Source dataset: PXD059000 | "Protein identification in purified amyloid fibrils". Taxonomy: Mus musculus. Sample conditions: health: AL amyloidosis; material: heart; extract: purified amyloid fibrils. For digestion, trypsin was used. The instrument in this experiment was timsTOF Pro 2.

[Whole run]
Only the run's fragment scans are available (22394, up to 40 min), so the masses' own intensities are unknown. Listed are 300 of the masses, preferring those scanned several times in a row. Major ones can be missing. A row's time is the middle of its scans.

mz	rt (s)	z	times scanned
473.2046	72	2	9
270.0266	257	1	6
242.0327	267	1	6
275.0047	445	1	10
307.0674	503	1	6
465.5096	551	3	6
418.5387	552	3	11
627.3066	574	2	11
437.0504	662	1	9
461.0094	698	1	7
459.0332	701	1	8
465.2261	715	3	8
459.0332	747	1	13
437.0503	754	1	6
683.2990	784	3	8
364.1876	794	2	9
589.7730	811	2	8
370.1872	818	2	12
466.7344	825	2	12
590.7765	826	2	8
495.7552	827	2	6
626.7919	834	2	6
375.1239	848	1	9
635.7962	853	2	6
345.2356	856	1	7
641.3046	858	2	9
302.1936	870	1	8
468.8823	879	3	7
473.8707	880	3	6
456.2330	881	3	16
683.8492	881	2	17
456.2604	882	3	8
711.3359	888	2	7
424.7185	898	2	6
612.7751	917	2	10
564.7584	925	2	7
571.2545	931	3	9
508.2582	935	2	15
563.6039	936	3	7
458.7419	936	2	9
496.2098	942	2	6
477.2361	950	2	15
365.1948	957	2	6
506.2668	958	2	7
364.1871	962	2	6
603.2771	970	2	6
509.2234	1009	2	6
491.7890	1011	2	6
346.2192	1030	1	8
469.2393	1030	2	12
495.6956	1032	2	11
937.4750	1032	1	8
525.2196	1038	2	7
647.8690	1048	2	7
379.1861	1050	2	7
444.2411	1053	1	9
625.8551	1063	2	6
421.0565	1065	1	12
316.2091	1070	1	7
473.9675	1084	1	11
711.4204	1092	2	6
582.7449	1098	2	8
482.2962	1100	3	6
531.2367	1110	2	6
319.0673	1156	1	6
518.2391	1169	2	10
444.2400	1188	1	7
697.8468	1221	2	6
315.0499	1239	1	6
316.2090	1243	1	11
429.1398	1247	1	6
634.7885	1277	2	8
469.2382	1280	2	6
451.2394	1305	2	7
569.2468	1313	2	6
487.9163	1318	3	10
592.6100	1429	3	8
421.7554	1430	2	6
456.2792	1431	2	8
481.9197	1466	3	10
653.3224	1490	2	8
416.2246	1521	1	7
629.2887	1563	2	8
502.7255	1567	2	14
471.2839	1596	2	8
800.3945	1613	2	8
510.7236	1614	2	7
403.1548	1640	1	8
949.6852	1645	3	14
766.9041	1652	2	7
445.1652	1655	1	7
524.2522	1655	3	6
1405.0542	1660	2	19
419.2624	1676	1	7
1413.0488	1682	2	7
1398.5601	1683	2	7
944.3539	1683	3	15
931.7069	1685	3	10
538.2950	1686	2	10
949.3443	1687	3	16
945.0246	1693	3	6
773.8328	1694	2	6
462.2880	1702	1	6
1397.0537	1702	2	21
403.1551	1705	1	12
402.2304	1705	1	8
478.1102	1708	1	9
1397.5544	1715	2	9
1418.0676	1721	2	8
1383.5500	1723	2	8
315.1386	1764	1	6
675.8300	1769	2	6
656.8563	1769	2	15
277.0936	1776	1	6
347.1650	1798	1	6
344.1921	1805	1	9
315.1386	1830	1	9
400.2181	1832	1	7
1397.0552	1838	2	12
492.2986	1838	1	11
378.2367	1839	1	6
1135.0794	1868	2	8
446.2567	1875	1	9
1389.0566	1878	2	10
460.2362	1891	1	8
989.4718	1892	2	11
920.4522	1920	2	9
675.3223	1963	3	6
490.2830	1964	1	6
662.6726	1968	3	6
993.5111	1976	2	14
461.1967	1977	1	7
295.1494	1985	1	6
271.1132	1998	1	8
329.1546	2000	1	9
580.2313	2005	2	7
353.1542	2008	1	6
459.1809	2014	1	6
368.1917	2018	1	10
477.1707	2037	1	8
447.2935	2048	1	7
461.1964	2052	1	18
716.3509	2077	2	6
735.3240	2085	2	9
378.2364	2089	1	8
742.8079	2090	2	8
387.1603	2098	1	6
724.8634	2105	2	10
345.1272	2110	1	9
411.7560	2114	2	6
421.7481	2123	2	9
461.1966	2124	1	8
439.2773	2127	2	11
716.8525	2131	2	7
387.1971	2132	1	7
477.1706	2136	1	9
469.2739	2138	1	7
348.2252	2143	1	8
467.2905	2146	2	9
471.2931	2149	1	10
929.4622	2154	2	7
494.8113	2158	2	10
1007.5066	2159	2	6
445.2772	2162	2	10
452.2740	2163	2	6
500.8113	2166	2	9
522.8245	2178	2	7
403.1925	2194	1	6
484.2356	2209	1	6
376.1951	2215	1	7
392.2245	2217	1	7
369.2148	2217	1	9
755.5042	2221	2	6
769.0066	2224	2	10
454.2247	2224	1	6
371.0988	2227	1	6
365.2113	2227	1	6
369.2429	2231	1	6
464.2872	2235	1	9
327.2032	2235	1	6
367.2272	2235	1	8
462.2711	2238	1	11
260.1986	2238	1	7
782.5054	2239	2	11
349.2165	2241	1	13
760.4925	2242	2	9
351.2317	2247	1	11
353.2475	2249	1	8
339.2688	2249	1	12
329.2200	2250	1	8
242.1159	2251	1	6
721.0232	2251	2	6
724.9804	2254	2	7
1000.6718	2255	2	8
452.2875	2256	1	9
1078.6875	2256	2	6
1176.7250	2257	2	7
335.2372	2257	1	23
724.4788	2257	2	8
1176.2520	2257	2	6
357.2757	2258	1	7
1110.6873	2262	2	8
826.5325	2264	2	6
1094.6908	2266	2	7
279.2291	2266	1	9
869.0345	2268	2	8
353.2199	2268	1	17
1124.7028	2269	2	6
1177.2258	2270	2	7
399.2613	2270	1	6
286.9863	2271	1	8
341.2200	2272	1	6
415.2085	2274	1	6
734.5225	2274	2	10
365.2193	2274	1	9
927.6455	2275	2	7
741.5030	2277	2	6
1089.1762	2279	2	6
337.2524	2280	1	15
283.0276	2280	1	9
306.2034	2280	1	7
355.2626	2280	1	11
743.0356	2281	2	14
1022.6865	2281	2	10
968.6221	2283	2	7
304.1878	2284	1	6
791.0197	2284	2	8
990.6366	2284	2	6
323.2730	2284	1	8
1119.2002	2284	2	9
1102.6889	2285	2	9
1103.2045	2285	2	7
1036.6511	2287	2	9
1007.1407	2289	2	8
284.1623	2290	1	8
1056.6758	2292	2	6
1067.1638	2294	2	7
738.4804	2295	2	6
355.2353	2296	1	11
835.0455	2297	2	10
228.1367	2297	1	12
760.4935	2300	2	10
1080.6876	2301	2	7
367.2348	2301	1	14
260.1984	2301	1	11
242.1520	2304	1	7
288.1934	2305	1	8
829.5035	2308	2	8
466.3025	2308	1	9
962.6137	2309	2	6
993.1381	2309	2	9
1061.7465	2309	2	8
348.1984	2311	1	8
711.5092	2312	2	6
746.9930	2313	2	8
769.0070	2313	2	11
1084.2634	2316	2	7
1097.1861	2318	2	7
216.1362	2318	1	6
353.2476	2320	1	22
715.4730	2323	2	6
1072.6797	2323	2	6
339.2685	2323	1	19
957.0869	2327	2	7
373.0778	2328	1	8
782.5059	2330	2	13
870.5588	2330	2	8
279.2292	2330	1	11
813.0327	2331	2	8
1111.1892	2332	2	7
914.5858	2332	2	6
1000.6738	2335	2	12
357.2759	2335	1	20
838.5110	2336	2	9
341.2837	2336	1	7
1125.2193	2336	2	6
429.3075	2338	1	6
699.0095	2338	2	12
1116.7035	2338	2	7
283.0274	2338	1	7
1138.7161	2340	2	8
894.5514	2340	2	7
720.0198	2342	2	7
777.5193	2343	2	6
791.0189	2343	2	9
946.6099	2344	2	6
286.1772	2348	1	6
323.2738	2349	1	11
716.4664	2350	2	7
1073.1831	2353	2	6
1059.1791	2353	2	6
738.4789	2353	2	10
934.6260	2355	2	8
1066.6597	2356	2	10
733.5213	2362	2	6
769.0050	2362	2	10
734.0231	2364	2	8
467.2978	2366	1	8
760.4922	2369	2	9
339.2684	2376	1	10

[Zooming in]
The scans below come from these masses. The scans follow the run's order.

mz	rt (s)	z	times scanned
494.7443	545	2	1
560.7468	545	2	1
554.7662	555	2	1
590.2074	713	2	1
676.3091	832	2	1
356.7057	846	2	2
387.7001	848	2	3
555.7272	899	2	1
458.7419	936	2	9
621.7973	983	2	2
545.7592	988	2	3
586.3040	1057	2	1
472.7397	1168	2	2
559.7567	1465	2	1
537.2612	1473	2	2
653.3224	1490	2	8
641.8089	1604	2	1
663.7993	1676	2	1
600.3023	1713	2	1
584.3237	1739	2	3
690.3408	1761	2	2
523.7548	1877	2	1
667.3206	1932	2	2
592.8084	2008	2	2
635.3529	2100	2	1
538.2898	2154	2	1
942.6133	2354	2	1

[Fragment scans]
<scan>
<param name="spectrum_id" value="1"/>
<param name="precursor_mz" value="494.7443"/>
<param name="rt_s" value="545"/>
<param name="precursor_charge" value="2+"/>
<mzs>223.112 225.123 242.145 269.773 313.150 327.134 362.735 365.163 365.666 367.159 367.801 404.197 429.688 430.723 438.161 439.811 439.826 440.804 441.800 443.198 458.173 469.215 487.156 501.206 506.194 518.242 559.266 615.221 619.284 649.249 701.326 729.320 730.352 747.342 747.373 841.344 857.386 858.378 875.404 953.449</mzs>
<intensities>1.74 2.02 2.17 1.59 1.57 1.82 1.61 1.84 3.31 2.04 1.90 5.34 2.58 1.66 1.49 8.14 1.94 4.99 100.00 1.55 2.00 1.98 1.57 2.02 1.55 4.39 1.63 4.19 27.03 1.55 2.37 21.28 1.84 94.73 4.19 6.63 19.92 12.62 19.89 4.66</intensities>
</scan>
Putative peptide: LQQTNC(cam)PK
ID confidence: very strong
Labelled peaks: 225.123 b2-NH3 | 242.145 b2 | 365.666 y6-NH3²⁺ | 404.197 y3 | 429.688 y7-NH3²⁺ | 501.206 y4-NH3 | 518.242 y4 | 619.284 y5 | 747.342 y6 | 857.386 y7-H2O | 858.378 y7-NH3 | 875.404 y7

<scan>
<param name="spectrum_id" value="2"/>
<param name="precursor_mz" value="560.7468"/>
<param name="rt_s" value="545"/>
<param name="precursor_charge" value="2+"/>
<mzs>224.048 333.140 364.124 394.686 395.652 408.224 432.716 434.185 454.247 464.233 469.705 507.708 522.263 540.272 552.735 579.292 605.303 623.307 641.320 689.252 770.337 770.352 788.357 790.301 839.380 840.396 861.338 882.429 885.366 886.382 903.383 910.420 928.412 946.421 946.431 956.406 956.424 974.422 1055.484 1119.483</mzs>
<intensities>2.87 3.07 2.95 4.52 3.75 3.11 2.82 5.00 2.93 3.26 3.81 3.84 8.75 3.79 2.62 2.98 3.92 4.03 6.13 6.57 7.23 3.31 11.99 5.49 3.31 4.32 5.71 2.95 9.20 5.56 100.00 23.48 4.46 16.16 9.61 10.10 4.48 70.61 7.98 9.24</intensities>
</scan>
Putative peptide: LTHTSTM(ox)DAQ
ID confidence: very strong
Labelled peaks: 333.140 y3 | 394.686 b7²⁺ | 522.263 b5-H2O | 540.272 b5 | 623.307 b6-H2O | 641.320 b6 | 770.352 b7-H2O | 788.357 b7 | 839.380 b8-CH4SO | 885.366 b8-H2O | 903.383 b8 | 910.420 b9-CH4SO | 946.421 a9 | 956.406 b9-H2O | 974.422 b9

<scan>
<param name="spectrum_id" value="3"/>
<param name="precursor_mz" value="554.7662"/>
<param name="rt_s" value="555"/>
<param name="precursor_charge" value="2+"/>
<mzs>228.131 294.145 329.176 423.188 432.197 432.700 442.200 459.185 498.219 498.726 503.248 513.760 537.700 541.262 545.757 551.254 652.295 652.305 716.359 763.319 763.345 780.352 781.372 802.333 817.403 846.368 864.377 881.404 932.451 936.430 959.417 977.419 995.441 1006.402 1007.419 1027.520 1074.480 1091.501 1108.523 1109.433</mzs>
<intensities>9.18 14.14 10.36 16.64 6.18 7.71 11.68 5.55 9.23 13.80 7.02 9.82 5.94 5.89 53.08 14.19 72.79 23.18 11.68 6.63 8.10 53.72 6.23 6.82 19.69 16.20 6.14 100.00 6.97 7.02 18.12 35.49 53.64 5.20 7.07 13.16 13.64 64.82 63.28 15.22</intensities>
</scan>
Putative peptide: INTQTQEM(ox)K
ID confidence: very strong
Labelled peaks: 228.131 b2 | 294.145 y2 | 329.176 b3 | 423.188 y3 | 432.197 y7-H2O²⁺ | 432.700 y7-NH3²⁺ | 498.219 y8²⁺ | 541.262 b5-NH3 | 545.757 parent-H2O²⁺ | 551.254 y4 | 652.295 y5 | 763.319 y6-NH3 | 780.352 y6 | 817.403 y7-CH4SO | 864.377 y7-NH3 | 881.404 y7 | 977.419 y8-H2O | 995.441 y8 | 1108.523 parent

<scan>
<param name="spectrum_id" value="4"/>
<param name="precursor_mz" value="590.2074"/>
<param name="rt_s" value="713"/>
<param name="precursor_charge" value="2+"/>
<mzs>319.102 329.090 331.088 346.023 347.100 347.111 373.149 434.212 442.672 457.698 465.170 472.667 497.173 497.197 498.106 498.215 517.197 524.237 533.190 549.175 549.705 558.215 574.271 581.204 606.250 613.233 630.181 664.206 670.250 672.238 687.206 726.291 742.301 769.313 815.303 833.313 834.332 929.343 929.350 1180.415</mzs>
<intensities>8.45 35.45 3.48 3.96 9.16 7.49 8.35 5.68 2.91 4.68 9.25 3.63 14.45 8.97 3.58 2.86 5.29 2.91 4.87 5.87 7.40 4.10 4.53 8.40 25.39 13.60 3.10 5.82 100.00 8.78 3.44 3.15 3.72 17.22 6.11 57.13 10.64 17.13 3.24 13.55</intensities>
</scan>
Putative peptide: EGC(cam)YGDM(ox)M(ox)GK
ID confidence: very strong
Labelled peaks: 319.102 a3 | 329.090 b3-H2O | 347.100 b3 | 497.173 y8²⁺ | 549.175 b5-H2O | 581.204 parent-H2O²⁺ | 606.250 y6-CH4SO | 613.233 y5 | 664.206 b6-H2O | 670.250 y6 | 769.313 y7-CH4SO | 815.303 y7-H2O | 833.313 y7 | 929.343 y8-CH4SO

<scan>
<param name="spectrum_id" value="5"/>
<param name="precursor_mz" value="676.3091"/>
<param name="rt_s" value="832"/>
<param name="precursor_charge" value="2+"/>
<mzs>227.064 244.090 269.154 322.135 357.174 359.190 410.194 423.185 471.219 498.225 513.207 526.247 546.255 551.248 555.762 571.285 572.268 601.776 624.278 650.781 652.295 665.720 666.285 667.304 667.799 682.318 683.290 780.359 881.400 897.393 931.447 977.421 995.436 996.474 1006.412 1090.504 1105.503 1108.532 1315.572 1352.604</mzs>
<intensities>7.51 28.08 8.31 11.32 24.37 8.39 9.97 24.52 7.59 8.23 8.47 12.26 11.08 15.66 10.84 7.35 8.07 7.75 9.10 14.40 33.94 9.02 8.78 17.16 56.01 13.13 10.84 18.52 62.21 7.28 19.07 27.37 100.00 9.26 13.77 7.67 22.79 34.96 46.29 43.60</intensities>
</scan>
Relative to scan 3, this peptide measures about 243.09 Da heavier. The peaks in common include scan 3's y3, y4, y5, y6, y7, y8 and y8²⁺. Shifted by that mass: that scan's b2 to 471.219 (b4 here), b3 to 572.268 (b5 here).
Putative peptide: DQINTQTQEM(ox)K
ID confidence: very strong
Labelled peaks: 227.064 b2-NH3 | 244.090 b2 | 357.174 b3 | 359.190 y3-CH4SO | 423.185 y3 | 471.219 b4 | 498.225 y8²⁺ | 546.255 y9-NH3²⁺ | 551.248 y4 | 572.268 b5 | 652.295 y5 | 667.304 parent-H2O²⁺ | 667.799 parent-NH3²⁺ | 682.318 b6-H2O | 683.290 b6-NH3 | 780.359 y6 | 881.400 y7 | 931.447 y8-CH4SO | 977.421 y8-H2O | 995.436 y8 | 1090.504 y9-H2O | 1108.532 y9

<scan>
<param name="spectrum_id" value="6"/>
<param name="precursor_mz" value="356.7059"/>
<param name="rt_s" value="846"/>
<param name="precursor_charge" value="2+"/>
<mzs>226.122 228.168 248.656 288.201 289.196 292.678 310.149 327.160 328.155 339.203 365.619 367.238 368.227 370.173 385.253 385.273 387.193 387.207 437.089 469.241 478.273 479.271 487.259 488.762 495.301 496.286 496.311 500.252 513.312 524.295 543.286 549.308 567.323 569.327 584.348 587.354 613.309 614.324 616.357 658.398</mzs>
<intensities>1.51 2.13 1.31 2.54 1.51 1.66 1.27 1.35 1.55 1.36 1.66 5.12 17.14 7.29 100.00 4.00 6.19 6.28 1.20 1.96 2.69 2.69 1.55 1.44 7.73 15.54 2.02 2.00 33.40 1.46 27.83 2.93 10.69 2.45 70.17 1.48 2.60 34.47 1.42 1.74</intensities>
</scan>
Putative peptide: GAAQPLR
ID confidence: very strong
Labelled peaks: 288.201 y2 | 292.678 y5²⁺ | 310.149 b4-H2O | 339.203 internal QPL | 368.227 y3-NH3 | 385.253 y3 | 495.301 y4-H2O | 496.286 y4-NH3 | 513.312 y4 | 567.323 y5-NH3 | 584.348 y5

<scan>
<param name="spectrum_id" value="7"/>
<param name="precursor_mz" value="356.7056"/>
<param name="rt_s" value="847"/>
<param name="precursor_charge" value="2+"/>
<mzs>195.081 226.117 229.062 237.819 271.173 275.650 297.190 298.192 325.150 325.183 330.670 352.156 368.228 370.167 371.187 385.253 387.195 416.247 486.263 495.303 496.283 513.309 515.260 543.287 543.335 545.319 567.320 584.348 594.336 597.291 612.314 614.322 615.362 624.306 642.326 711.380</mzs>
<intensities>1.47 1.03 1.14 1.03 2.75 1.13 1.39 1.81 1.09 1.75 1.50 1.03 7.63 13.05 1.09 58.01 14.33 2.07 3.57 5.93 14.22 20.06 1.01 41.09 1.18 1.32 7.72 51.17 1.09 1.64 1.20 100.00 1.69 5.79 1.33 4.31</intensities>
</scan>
Same precursor as scan 6 and at about the same time. The peaks in common include that scan's y3, y4 and y5.
Putative peptide: GAAQPLR
ID confidence: very strong
Labelled peaks: 226.117 internal QP | 271.173 y2-NH3 | 368.228 y3-NH3 | 385.253 y3 | 495.303 y4-H2O | 496.283 y4-NH3 | 513.309 y4 | 567.320 y5-NH3 | 584.348 y5

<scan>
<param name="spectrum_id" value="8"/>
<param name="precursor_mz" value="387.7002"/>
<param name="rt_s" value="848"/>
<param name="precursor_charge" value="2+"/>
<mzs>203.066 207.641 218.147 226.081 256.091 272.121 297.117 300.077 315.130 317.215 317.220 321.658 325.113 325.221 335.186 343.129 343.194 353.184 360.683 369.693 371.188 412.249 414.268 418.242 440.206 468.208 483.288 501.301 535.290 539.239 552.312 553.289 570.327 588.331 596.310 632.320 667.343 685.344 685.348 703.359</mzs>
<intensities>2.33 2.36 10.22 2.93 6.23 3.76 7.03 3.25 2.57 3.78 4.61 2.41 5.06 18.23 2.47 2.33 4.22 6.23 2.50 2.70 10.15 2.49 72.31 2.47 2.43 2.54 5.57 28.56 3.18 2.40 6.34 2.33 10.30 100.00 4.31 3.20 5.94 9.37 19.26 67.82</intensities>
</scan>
Putative peptide: ADSSPVKA
ID confidence: very strong
Labelled peaks: 203.066 internal DS | 207.641 y4²⁺ | 218.147 y2 | 256.091 b3-H2O | 272.121 internal SSP | 317.220 y3 | 325.221 internal PVK | 371.188 internal SSPV | 414.268 y4 | 483.288 y5-H2O | 501.301 y5 | 539.239 b6-H2O | 570.327 y6-H2O | 588.331 y6 | 667.343 b7-H2O | 685.348 b7 | 703.359 y7

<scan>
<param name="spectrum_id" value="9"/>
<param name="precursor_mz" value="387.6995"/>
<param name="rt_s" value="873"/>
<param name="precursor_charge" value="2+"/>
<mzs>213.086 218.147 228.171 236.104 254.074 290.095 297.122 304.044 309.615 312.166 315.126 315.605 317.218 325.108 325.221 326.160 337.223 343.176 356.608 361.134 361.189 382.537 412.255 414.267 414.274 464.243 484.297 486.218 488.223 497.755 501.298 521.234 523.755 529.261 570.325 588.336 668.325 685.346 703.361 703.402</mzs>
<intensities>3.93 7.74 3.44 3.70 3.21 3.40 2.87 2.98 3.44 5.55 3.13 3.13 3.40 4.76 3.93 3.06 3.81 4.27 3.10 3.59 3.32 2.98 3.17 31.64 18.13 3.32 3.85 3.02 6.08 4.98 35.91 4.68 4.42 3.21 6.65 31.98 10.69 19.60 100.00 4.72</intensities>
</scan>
The same precursor as scan 8 and at about the same time. Shared peaks include scan 8's b7, y2, y3, y4, y5, y6 and y7.
Putative peptide: ADSSPVKA
ID confidence: very strong
Labelled peaks: 218.147 y2 | 228.171 internal VK | 290.095 internal DSS | 317.218 y3 | 325.221 internal PVK | 343.176 b7²⁺ | 361.134 b4 | 412.255 internal SPVK | 414.274 y4 | 501.298 y5 | 570.325 y6-H2O | 588.336 y6 | 668.325 b7-NH3 | 685.346 b7 | 703.361 y7

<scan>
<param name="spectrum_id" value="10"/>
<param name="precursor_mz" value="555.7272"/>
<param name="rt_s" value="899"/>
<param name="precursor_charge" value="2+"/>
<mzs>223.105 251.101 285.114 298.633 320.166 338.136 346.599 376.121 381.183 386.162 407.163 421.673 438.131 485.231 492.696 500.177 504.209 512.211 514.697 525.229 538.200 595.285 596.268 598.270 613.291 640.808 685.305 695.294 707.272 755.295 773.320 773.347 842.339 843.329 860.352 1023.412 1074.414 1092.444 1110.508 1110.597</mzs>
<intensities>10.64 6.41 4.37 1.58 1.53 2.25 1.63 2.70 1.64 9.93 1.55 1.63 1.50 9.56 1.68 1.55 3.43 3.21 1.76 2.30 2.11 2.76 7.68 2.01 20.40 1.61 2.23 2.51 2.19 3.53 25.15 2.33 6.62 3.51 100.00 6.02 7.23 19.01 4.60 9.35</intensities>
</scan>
Putative peptide: SYSC(cam)QVTHE
ID confidence: very strong
Labelled peaks: 223.105 a2 | 251.101 b2 | 285.114 y2 | 298.633 y5-NH3²⁺ | 338.136 b3 | 386.162 y3 | 421.673 y7-H2O²⁺ | 485.231 y4 | 512.211 y8²⁺ | 595.285 y5-H2O | 596.268 y5-NH3 | 613.291 y5 | 707.272 b6-H2O | 773.320 y6 | 842.339 y7-H2O | 843.329 y7-NH3 | 860.352 y7 | 1023.412 y8

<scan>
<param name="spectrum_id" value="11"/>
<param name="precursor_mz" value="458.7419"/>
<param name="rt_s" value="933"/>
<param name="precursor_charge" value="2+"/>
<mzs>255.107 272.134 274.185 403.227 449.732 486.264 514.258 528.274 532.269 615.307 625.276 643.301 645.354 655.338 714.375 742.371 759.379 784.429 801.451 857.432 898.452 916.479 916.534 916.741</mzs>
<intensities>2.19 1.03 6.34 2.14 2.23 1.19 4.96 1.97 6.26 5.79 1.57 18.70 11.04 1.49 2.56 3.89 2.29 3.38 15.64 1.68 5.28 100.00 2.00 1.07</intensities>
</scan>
Putative peptide: DRLEEVR
ID confidence: very strong
Labelled peaks: 255.107 b2-NH3 | 272.134 b2 | 274.185 y2 | 403.227 y3 | 449.732 parent-H2O²⁺ | 486.264 a4 | 514.258 b4 | 528.274 internal RLEE | 532.269 y4 | 615.307 a5 | 643.301 b5 | 645.354 y5 | 714.375 a6 | 742.371 b6 | 784.429 y6-NH3 | 801.451 y6 | 916.479 parent

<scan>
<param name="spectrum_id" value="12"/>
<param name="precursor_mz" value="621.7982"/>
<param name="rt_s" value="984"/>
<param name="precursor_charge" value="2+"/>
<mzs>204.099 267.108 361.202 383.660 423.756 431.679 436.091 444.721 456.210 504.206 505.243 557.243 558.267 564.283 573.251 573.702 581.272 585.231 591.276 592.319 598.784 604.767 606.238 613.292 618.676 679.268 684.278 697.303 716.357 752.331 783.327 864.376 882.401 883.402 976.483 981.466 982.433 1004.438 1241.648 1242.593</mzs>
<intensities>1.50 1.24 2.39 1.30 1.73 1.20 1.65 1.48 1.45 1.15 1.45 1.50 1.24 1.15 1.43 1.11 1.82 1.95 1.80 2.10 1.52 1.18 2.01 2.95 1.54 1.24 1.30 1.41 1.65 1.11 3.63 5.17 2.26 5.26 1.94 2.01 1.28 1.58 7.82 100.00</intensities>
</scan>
Putative peptide: HESQVDSVVKD
ID confidence: moderate
Labelled peaks: 267.108 b2 | 361.202 y3 | 383.660 b7-NH3²⁺ | 581.272 b5 | 613.292 parent-NH3²⁺ | 679.268 b6-NH3 | 783.327 b7 | 864.376 b8-H2O | 882.401 b8 | 976.483 y9 | 981.466 b9 | 1242.593 parent

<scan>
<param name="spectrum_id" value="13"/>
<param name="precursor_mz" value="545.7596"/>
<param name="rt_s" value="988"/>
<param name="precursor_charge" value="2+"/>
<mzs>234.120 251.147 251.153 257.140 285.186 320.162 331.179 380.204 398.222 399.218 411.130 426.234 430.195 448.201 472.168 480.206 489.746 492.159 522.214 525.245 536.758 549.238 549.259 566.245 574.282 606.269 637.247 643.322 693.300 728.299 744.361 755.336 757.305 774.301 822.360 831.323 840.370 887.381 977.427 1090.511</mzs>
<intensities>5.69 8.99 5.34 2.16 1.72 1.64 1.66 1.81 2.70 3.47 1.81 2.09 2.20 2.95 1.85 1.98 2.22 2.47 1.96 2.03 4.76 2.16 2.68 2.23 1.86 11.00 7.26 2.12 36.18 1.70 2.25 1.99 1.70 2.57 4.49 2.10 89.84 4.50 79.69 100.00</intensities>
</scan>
Putative peptide: IHFSGTEDGK
ID confidence: very strong
Labelled peaks: 251.153 b2 | 380.204 b3-H2O | 398.222 b3 | 430.195 y4-H2O | 448.201 y4 | 480.206 y9-H2O²⁺ | 536.758 parent-H2O²⁺ | 549.259 y5 | 606.269 y6 | 643.322 b6 | 693.300 y7 | 822.360 y8-H2O | 840.370 y8 | 887.381 b8 | 977.427 y9 | 1090.511 parent

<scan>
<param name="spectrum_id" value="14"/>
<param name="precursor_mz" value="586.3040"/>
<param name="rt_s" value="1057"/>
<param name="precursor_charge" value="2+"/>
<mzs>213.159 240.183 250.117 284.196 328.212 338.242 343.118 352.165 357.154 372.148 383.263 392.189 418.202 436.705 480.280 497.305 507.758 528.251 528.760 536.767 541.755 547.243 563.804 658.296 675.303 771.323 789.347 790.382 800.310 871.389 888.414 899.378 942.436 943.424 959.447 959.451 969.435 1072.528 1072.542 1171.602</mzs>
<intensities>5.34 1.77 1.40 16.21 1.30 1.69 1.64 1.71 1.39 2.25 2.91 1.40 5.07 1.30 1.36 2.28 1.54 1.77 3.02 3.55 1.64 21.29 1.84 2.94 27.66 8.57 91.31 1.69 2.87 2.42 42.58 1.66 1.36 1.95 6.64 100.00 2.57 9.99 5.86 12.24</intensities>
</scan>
Putative peptide: VLAVNQENER
ID confidence: very strong
Labelled peaks: 213.159 b2 | 284.196 b3 | 372.148 internal NQE | 383.263 b4 | 418.202 y3 | 480.280 b5-NH3 | 497.305 b5 | 536.767 y9²⁺ | 547.243 y4 | 675.303 y5 | 789.347 y6 | 871.389 y7-NH3 | 888.414 y7 | 959.451 y8 | 1072.542 y9 | 1171.602 parent

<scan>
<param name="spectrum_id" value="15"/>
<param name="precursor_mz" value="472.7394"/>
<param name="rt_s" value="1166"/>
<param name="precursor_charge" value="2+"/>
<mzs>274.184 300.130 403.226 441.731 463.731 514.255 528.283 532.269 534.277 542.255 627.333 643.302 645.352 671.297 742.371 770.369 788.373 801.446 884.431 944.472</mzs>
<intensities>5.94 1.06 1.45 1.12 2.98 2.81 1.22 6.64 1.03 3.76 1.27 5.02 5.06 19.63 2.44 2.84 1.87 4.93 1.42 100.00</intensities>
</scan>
Relative to scan 11, the neutral mass is about 28.00 Da heavier. The peaks in common include scan 11's y2, y3, y4, y5 and y6. Shifted by that mass: that scan's b2 to 300.130, b4 to 542.255, b5 to 671.297, b6 to 770.369.
Putative peptide: (fo)-DRLEEVR
ID confidence: strong
Labelled peaks: 274.184 y2 | 300.130 b2 | 403.226 y3 | 463.731 parent-H2O²⁺ | 514.255 y4-H2O | 532.269 y4 | 542.255 b4 | 627.333 y5-H2O | 643.302 a5 | 645.352 y5 | 671.297 b5 | 742.371 a6 | 770.369 b6 | 801.446 y6 | 944.472 parent

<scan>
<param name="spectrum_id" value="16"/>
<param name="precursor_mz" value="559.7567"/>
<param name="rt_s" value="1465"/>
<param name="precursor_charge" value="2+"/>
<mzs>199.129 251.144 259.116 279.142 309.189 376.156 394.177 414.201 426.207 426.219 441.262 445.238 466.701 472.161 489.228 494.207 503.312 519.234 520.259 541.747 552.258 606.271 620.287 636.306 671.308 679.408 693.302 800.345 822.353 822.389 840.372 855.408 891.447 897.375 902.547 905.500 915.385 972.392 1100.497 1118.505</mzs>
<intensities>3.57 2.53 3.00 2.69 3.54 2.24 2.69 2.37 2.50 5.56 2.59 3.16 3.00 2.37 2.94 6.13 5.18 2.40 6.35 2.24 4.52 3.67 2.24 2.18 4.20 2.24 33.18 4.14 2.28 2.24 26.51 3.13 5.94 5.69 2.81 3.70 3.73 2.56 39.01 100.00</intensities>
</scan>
Compared with scan 13, this peptide measures about 27.99 Da heavier. Shared peaks include scan 13's y6, y7 and y8. Shifted by that mass: that scan's b2 to 279.142, b3 to 426.219, b6 to 671.308, b8 to 915.385.
Putative peptide: (fo)-IHFSGTEDGK
ID confidence: strong
Labelled peaks: 279.142 b2 | 426.219 b3 | 489.228 y9²⁺ | 552.258 b5-H2O | 606.271 y6 | 671.308 b6 | 693.302 y7 | 800.345 b7 | 822.353 y8-H2O | 840.372 y8 | 897.375 b8-H2O | 915.385 b8 | 972.392 b9 | 1118.505 parent

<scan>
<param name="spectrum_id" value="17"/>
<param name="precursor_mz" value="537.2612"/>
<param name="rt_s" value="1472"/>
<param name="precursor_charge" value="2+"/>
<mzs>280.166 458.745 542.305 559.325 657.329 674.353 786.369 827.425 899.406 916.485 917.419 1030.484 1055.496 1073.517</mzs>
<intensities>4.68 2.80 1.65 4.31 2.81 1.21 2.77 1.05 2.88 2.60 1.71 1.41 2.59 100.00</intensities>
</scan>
Putative peptide: (fo)-ELEDLRDR
ID confidence: strong
Labelled peaks: 280.166 y4²⁺ | 458.745 y7²⁺ | 542.305 y4-NH3 | 559.325 y4 | 657.329 y5-NH3 | 674.353 y5 | 786.369 y6-NH3 | 899.406 b7 | 916.485 y7 | 1073.517 parent

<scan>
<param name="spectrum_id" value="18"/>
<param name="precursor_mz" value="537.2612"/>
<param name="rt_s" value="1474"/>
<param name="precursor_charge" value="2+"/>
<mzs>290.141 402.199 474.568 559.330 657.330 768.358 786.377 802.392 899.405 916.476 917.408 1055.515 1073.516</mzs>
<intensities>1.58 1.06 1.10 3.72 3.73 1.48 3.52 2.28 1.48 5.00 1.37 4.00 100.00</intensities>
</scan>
Same precursor as scan 17 and at about the same time. Recurring here: scan 17's b7, y4 and y7.
Putative peptide: (fo)-ELEDLRDR
ID confidence: strong
Labelled peaks: 290.141 y2 | 402.199 y6²⁺ | 559.330 y4 | 657.330 y5-NH3 | 786.377 y6-NH3 | 899.405 b7 | 916.476 y7 | 1073.516 parent

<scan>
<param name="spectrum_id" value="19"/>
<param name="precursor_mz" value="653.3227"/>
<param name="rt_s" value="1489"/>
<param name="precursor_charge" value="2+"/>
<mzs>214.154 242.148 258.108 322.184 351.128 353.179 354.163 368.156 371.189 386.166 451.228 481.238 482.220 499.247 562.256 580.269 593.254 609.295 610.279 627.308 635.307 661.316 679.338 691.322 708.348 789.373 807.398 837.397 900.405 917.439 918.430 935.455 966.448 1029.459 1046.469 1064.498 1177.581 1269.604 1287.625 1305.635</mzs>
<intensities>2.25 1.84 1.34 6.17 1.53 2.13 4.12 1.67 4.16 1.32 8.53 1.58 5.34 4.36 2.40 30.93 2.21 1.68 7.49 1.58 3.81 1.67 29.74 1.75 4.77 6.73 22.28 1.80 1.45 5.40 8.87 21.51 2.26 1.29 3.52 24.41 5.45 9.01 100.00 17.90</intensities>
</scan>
Putative peptide: QLEQQVEEFR
ID confidence: very strong
Labelled peaks: 214.154 a2 | 242.148 b2 | 258.108 internal EQ | 322.184 y2 | 353.179 b3-H2O | 354.163 b3-NH3 | 368.156 internal EQQ-H2O | 371.189 b3 | 386.166 internal EQQ | 451.228 y3 | 481.238 b4-H2O | 482.220 b4-NH3 | 499.247 b4 | 562.256 y4-H2O | 580.269 y4 | 609.295 b5-H2O | 610.279 b5-NH3 | 627.308 b5 | 679.338 y5 | 807.398 y6 | 837.397 b7-H2O | 917.439 y7-H2O | 918.430 y7-NH3 | 935.455 y7 | 966.448 b8-H2O | 1064.498 y8 | 1177.581 y9 | 1305.635 parent

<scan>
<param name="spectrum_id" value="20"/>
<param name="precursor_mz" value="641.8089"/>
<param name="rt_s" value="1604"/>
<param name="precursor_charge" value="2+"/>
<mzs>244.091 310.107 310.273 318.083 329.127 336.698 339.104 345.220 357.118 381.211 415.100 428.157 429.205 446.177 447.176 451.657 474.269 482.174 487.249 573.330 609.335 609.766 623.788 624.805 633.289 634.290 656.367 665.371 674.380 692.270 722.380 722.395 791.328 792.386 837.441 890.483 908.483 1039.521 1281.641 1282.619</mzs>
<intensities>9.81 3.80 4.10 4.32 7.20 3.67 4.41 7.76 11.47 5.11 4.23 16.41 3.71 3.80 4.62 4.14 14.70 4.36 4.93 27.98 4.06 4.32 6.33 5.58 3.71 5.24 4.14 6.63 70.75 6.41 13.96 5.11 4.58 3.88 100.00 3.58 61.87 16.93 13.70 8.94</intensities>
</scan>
Putative peptide: ENMAYTVEGIR
ID confidence: very strong
Labelled peaks: 244.091 b2 | 345.220 y3 | 357.118 b3-H2O | 428.157 b4-H2O | 446.177 b4 | 474.269 y4 | 573.330 y5 | 633.289 parent-NH3²⁺ | 656.367 y6-H2O | 674.380 y6 | 692.270 b6-H2O | 791.328 b7-H2O | 837.441 y7 | 890.483 y8-H2O | 908.483 y8 | 1039.521 y9

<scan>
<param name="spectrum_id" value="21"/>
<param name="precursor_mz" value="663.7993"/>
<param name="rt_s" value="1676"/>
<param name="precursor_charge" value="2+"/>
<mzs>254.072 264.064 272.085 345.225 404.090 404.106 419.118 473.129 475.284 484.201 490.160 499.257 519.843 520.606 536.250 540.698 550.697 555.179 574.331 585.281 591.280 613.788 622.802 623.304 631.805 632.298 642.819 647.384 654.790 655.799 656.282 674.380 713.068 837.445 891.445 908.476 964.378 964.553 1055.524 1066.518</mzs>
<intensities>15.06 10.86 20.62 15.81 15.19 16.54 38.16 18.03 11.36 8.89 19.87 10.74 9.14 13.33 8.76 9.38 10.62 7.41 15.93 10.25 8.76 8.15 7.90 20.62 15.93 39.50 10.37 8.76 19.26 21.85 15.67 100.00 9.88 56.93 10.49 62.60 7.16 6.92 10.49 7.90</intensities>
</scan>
Relative to scan 20, the neutral mass is about 43.98 Da heavier. Shared peaks include scan 20's y3, y6, y7 and y8. Shifted by that mass: that scan's b4 to 490.160.
Putative peptide: (fo)-ENM(ox)AYTVEGIR
ID confidence: strong
Labelled peaks: 272.085 b2 | 345.225 y3 | 419.118 b3 | 473.129 b4-NH3 | 490.160 b4 | 585.281 y10²⁺ | 631.805 parent-CH4SO²⁺ | 654.790 parent-H2O²⁺ | 674.380 y6 | 837.445 y7 | 891.445 y8-NH3 | 908.476 y8 | 964.378 b8-H2O | 1055.524 y9

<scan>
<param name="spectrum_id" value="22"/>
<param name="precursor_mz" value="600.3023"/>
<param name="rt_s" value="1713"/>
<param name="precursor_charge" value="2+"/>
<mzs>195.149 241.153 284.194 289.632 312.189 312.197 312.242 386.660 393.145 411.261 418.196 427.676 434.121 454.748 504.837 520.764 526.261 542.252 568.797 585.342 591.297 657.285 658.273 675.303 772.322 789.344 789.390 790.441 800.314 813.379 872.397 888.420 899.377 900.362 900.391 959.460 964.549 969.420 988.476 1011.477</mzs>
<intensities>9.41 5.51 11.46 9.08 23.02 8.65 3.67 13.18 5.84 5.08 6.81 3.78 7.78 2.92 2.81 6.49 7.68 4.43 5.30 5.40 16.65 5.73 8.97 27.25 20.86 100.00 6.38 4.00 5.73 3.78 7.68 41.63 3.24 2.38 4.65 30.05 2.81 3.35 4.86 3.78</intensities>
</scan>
Putative peptide: (fo)-VLAVNQENER
ID confidence: weak
Labelled peaks: 241.153 b2 | 284.194 a3 | 312.189 b3 | 386.660 y6-NH3²⁺ | 411.261 b4 | 591.297 parent-H2O²⁺ | 657.285 y5-H2O | 658.273 y5-NH3 | 675.303 y5 | 772.322 y6-NH3 | 789.344 y6 | 888.420 y7 | 959.460 y8

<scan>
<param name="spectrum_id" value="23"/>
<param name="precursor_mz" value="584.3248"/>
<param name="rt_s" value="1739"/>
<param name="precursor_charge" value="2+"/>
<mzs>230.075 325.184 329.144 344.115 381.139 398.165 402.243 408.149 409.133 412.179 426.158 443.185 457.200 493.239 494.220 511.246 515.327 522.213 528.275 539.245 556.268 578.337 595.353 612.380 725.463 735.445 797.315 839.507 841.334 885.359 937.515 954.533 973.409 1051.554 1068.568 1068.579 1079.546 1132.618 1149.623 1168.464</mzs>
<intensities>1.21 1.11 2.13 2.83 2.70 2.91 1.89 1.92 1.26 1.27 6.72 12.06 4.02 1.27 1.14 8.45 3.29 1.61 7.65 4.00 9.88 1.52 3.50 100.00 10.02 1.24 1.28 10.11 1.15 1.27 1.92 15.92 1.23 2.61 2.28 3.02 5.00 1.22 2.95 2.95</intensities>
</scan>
Putative peptide: VNDNIPLNLR
ID confidence: very strong
Labelled peaks: 230.075 internal ND | 325.184 internal NIP | 329.144 b3 | 402.243 y3 | 426.158 b4-NH3 | 443.185 b4 | 457.200 internal NDNI | 515.327 y4 | 528.275 a5 | 539.245 b5-NH3 | 556.268 b5 | 595.353 y5-NH3 | 612.380 y5 | 725.463 y6 | 839.507 y7 | 954.533 y8 | 1051.554 y9-NH3 | 1068.579 y9

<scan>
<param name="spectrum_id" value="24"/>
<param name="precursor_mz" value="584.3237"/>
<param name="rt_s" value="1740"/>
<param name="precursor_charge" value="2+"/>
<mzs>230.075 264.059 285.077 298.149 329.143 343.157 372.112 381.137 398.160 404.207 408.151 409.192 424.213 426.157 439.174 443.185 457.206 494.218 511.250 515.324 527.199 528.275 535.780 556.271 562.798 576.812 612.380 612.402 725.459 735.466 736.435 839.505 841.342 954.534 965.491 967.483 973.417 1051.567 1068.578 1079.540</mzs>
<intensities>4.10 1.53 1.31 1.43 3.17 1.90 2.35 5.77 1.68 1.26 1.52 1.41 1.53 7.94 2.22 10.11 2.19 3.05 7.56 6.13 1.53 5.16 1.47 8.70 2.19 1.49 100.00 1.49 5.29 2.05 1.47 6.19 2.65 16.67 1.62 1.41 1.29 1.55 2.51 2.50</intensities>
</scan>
The same precursor as scan 23 and at about the same time. Recurring here: scan 23's b4, b5, y4, y5, y6, y7, y8 and y9.
Putative peptide: VNDNIPLNLR
ID confidence: very strong
Labelled peaks: 230.075 internal ND | 329.143 b3 | 343.157 internal DNI | 426.157 b4-NH3 | 443.185 b4 | 515.324 y4 | 528.275 a5 | 556.271 b5 | 612.380 y5 | 725.459 y6 | 839.505 y7 | 954.534 y8 | 1051.567 y9-NH3 | 1068.578 y9

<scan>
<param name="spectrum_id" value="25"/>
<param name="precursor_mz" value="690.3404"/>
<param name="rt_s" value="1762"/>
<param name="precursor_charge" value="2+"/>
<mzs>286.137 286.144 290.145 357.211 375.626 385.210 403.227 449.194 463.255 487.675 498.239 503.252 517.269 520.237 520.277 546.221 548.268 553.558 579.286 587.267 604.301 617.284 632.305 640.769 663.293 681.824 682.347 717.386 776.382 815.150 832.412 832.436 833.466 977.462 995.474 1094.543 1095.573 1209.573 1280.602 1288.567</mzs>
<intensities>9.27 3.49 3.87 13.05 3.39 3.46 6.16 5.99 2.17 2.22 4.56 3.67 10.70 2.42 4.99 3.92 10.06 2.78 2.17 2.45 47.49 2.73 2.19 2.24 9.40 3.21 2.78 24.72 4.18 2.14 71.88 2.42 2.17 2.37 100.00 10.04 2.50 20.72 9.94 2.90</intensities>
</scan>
Putative peptide: VADVYDISNIDR
ID confidence: very strong
Labelled peaks: 286.137 b3 | 290.145 y2 | 357.211 a4 | 385.210 b4 | 403.227 y3 | 498.239 y8²⁺ | 517.269 y4 | 520.277 a5 | 548.268 b5 | 604.301 y5 | 663.293 b6 | 681.824 parent-NH3²⁺ | 717.386 y6 | 776.382 b7 | 832.412 y7 | 977.462 b9 | 995.474 y8 | 1094.543 y9 | 1209.573 y10 | 1280.602 y11

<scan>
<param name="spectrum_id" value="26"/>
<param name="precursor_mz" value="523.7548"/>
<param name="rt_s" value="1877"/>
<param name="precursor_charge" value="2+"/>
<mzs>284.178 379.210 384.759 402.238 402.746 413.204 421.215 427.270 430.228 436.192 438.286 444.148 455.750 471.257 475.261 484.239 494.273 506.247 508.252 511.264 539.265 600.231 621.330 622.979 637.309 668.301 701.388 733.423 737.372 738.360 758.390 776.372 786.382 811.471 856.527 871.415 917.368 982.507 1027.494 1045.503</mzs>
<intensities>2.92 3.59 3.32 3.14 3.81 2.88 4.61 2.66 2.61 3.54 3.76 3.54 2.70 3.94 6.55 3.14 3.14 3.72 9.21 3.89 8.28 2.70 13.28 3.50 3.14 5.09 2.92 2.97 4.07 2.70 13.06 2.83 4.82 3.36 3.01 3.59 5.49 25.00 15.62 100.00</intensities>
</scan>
Putative peptide: (fo)-LM(ox)HLEFGR
ID confidence: moderate
Labelled peaks: 379.210 y3 | 508.252 y4 | 539.265 b4 | 621.330 y5 | 668.301 b5 | 758.390 y6

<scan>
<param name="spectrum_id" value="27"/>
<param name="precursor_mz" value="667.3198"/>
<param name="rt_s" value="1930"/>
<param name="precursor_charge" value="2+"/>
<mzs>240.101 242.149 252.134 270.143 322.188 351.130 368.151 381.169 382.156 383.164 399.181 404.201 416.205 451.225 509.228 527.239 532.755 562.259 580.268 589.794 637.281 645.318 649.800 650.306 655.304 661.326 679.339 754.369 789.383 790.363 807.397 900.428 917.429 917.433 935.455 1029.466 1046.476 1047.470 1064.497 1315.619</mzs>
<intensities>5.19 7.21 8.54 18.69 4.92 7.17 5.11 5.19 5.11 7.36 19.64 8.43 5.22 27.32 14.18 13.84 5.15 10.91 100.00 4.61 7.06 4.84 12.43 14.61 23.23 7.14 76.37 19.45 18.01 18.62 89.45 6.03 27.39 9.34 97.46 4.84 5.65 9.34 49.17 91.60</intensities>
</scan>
Relative to scan 19, this peptide measures about 27.99 Da heavier. Recurring here: that scan's y2, y3, y4, y5, y6, y7 and y8. Moved by the same mass: that scan's b2 to 270.143, b3 to 399.181, b4 to 527.239, b5 to 655.304.
Putative peptide: (fo)-QLEQQVEEFR
ID confidence: strong
Labelled peaks: 242.149 a2 | 252.134 b2-H2O | 270.143 b2 | 322.188 y2 | 381.169 b3-H2O | 382.156 b3-NH3 | 399.181 b3 | 404.201 y6²⁺ | 451.225 y3 | 509.228 b4-H2O | 527.239 b4 | 532.755 y8²⁺ | 562.259 y4-H2O | 580.268 y4 | 655.304 b5 | 661.326 y5-H2O | 679.339 y5 | 754.369 b6 | 789.383 y6-H2O | 790.363 y6-NH3 | 807.397 y6 | 917.433 y7-H2O | 935.455 y7 | 1046.476 y8-H2O | 1047.470 y8-NH3 | 1064.497 y8

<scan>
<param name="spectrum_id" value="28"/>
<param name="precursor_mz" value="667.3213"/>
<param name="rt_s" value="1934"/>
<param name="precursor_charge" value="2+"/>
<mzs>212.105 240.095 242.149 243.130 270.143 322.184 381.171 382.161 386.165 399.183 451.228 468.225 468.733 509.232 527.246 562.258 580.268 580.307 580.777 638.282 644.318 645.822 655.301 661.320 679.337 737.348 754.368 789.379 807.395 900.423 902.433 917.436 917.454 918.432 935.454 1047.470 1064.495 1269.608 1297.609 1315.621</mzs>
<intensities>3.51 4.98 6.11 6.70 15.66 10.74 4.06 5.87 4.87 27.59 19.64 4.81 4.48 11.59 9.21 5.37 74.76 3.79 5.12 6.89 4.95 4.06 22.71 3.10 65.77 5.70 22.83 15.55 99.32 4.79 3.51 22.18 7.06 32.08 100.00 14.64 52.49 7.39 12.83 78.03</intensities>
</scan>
The same precursor as scan 27 and at about the same time. Recurring here: scan 27's b6, y2, y3, y4, y5, y6, y7 and y8.
Putative peptide: (fo)-QLEQQVEEFR
ID confidence: strong
Labelled peaks: 242.149 a2 | 243.130 internal LE | 270.143 b2 | 322.184 y2 | 381.171 b3-H2O | 382.161 b3-NH3 | 386.165 internal EQQ | 399.183 b3 | 451.228 y3 | 468.225 y7²⁺ | 509.232 b4-H2O | 527.246 b4 | 562.258 y4-H2O | 580.268 y4 | 580.777 y9-NH3²⁺ | 655.301 b5 | 661.320 y5-H2O | 679.337 y5 | 737.348 b6-NH3 | 754.368 b6 | 789.379 y6-H2O | 807.395 y6 | 917.436 y7-H2O | 918.432 y7-NH3 | 935.454 y7 | 1047.470 y8-NH3 | 1064.495 y8

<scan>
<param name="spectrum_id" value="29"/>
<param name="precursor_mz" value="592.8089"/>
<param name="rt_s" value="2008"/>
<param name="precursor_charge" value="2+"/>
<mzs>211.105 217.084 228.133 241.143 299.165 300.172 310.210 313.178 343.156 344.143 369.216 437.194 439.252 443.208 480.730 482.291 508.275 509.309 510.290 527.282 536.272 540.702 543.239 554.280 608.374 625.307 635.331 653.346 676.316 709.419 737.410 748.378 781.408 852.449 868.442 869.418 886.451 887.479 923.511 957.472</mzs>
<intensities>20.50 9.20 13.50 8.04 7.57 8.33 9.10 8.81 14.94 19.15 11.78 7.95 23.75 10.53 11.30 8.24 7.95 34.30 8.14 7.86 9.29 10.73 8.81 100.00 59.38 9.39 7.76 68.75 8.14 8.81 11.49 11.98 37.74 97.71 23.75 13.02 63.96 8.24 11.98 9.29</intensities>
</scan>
Putative peptide: NLAPLVEDVQS
ID confidence: very strong
Labelled peaks: 211.105 b2-NH3 | 217.084 y2-NH3 | 228.133 b2 | 310.210 internal PLV | 344.143 internal VED | 439.252 internal PLVE | 509.309 b5 | 554.280 internal PLVED | 608.374 b6 | 653.346 internal PLVEDV | 676.316 y6 | 709.419 a7 | 737.410 b7 | 852.449 b8 | 868.442 y8-H2O | 869.418 y8-NH3 | 886.451 y8 | 957.472 y9

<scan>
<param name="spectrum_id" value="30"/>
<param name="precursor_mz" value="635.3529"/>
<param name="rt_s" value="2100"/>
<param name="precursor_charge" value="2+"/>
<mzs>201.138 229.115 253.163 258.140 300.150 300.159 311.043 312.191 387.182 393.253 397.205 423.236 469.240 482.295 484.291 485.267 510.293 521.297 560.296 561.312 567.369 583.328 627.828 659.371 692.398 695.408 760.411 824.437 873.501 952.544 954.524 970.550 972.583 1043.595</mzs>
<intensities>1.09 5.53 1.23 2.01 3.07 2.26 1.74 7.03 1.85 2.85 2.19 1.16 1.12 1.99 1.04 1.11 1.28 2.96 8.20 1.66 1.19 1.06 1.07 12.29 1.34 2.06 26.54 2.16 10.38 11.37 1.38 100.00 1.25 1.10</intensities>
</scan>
Putative peptide: (fo)-SLAPLTVGVQEK
ID confidence: strong
Labelled peaks: 229.115 b2 | 258.140 y2-H2O | 300.159 b3 | 312.191 internal PLT | 387.182 y3-NH3 | 397.205 b4 | 482.295 a5 | 485.267 y4-H2O | 510.293 b5 | 521.297 y10²⁺ | 560.296 y5 | 659.371 y6 | 692.398 b7-H2O | 760.411 y7 | 873.501 y8 | 952.544 y9-H2O | 970.550 y9

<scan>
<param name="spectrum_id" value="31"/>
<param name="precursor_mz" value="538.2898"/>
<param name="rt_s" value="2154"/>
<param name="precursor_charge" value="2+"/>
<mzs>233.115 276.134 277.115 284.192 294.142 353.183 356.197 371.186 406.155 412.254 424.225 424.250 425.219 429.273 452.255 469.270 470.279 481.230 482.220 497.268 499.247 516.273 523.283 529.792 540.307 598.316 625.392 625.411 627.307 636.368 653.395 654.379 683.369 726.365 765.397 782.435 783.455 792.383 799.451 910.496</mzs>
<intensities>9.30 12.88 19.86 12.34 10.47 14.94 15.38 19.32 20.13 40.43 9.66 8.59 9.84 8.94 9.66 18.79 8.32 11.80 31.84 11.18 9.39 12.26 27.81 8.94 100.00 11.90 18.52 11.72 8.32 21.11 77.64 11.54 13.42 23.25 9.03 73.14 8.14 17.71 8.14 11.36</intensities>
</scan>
Putative peptide: ALVQQLEQF
ID confidence: very strong
Labelled peaks: 276.134 y2-H2O | 277.115 y2-NH3 | 284.192 b3 | 294.142 y2 | 406.155 y3-NH3 | 412.254 b4 | 469.270 internal LVQQ | 499.247 internal QQLE | 523.283 b5-NH3 | 540.307 b5 | 636.368 b6-NH3 | 653.395 b6 | 765.397 b7-NH3 | 782.435 b7 | 792.383 y6 | 910.496 b8

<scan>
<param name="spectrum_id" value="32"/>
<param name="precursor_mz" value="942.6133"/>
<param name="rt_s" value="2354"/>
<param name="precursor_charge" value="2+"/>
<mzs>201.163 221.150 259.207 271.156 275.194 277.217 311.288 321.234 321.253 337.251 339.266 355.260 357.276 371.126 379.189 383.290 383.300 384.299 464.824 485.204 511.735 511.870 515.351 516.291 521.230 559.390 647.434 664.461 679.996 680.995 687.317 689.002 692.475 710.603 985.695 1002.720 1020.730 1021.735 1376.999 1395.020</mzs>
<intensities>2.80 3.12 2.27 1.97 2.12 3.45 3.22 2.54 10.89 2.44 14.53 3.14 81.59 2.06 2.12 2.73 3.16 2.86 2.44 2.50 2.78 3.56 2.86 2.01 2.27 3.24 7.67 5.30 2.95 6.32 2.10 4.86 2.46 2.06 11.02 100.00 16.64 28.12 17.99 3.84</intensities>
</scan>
Putative peptide: not identified

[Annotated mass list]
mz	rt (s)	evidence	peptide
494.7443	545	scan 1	LQQTNC(cam)PK
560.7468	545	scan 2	LTHTSTM(ox)DAQ
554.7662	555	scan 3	INTQTQEM(ox)K
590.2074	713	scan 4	EGC(cam)YGDM(ox)M(ox)GK
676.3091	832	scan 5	DQINTQTQEM(ox)K
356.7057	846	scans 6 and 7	GAAQPLR
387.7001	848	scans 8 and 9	ADSSPVKA
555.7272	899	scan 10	SYSC(cam)QVTHE
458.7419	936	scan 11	DRLEEVR
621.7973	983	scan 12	HESQVDSVVKD (uncertain)
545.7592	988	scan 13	IHFSGTEDGK
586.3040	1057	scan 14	VLAVNQENER
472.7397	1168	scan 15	(fo)-DRLEEVR
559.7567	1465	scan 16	(fo)-IHFSGTEDGK
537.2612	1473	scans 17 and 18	(fo)-ELEDLRDR
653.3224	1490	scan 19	QLEQQVEEFR
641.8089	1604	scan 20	ENMAYTVEGIR
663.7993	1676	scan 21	(fo)-ENM(ox)AYTVEGIR
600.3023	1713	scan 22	(fo)-VLAVNQENER (only a guess)
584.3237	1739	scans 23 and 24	VNDNIPLNLR
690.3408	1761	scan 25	VADVYDISNIDR
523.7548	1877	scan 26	(fo)-LM(ox)HLEFGR (uncertain)
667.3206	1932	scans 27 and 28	(fo)-QLEQQVEEFR
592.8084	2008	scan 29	NLAPLVEDVQS
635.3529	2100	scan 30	(fo)-SLAPLTVGVQEK
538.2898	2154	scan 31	ALVQQLEQF
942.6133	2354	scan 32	unknown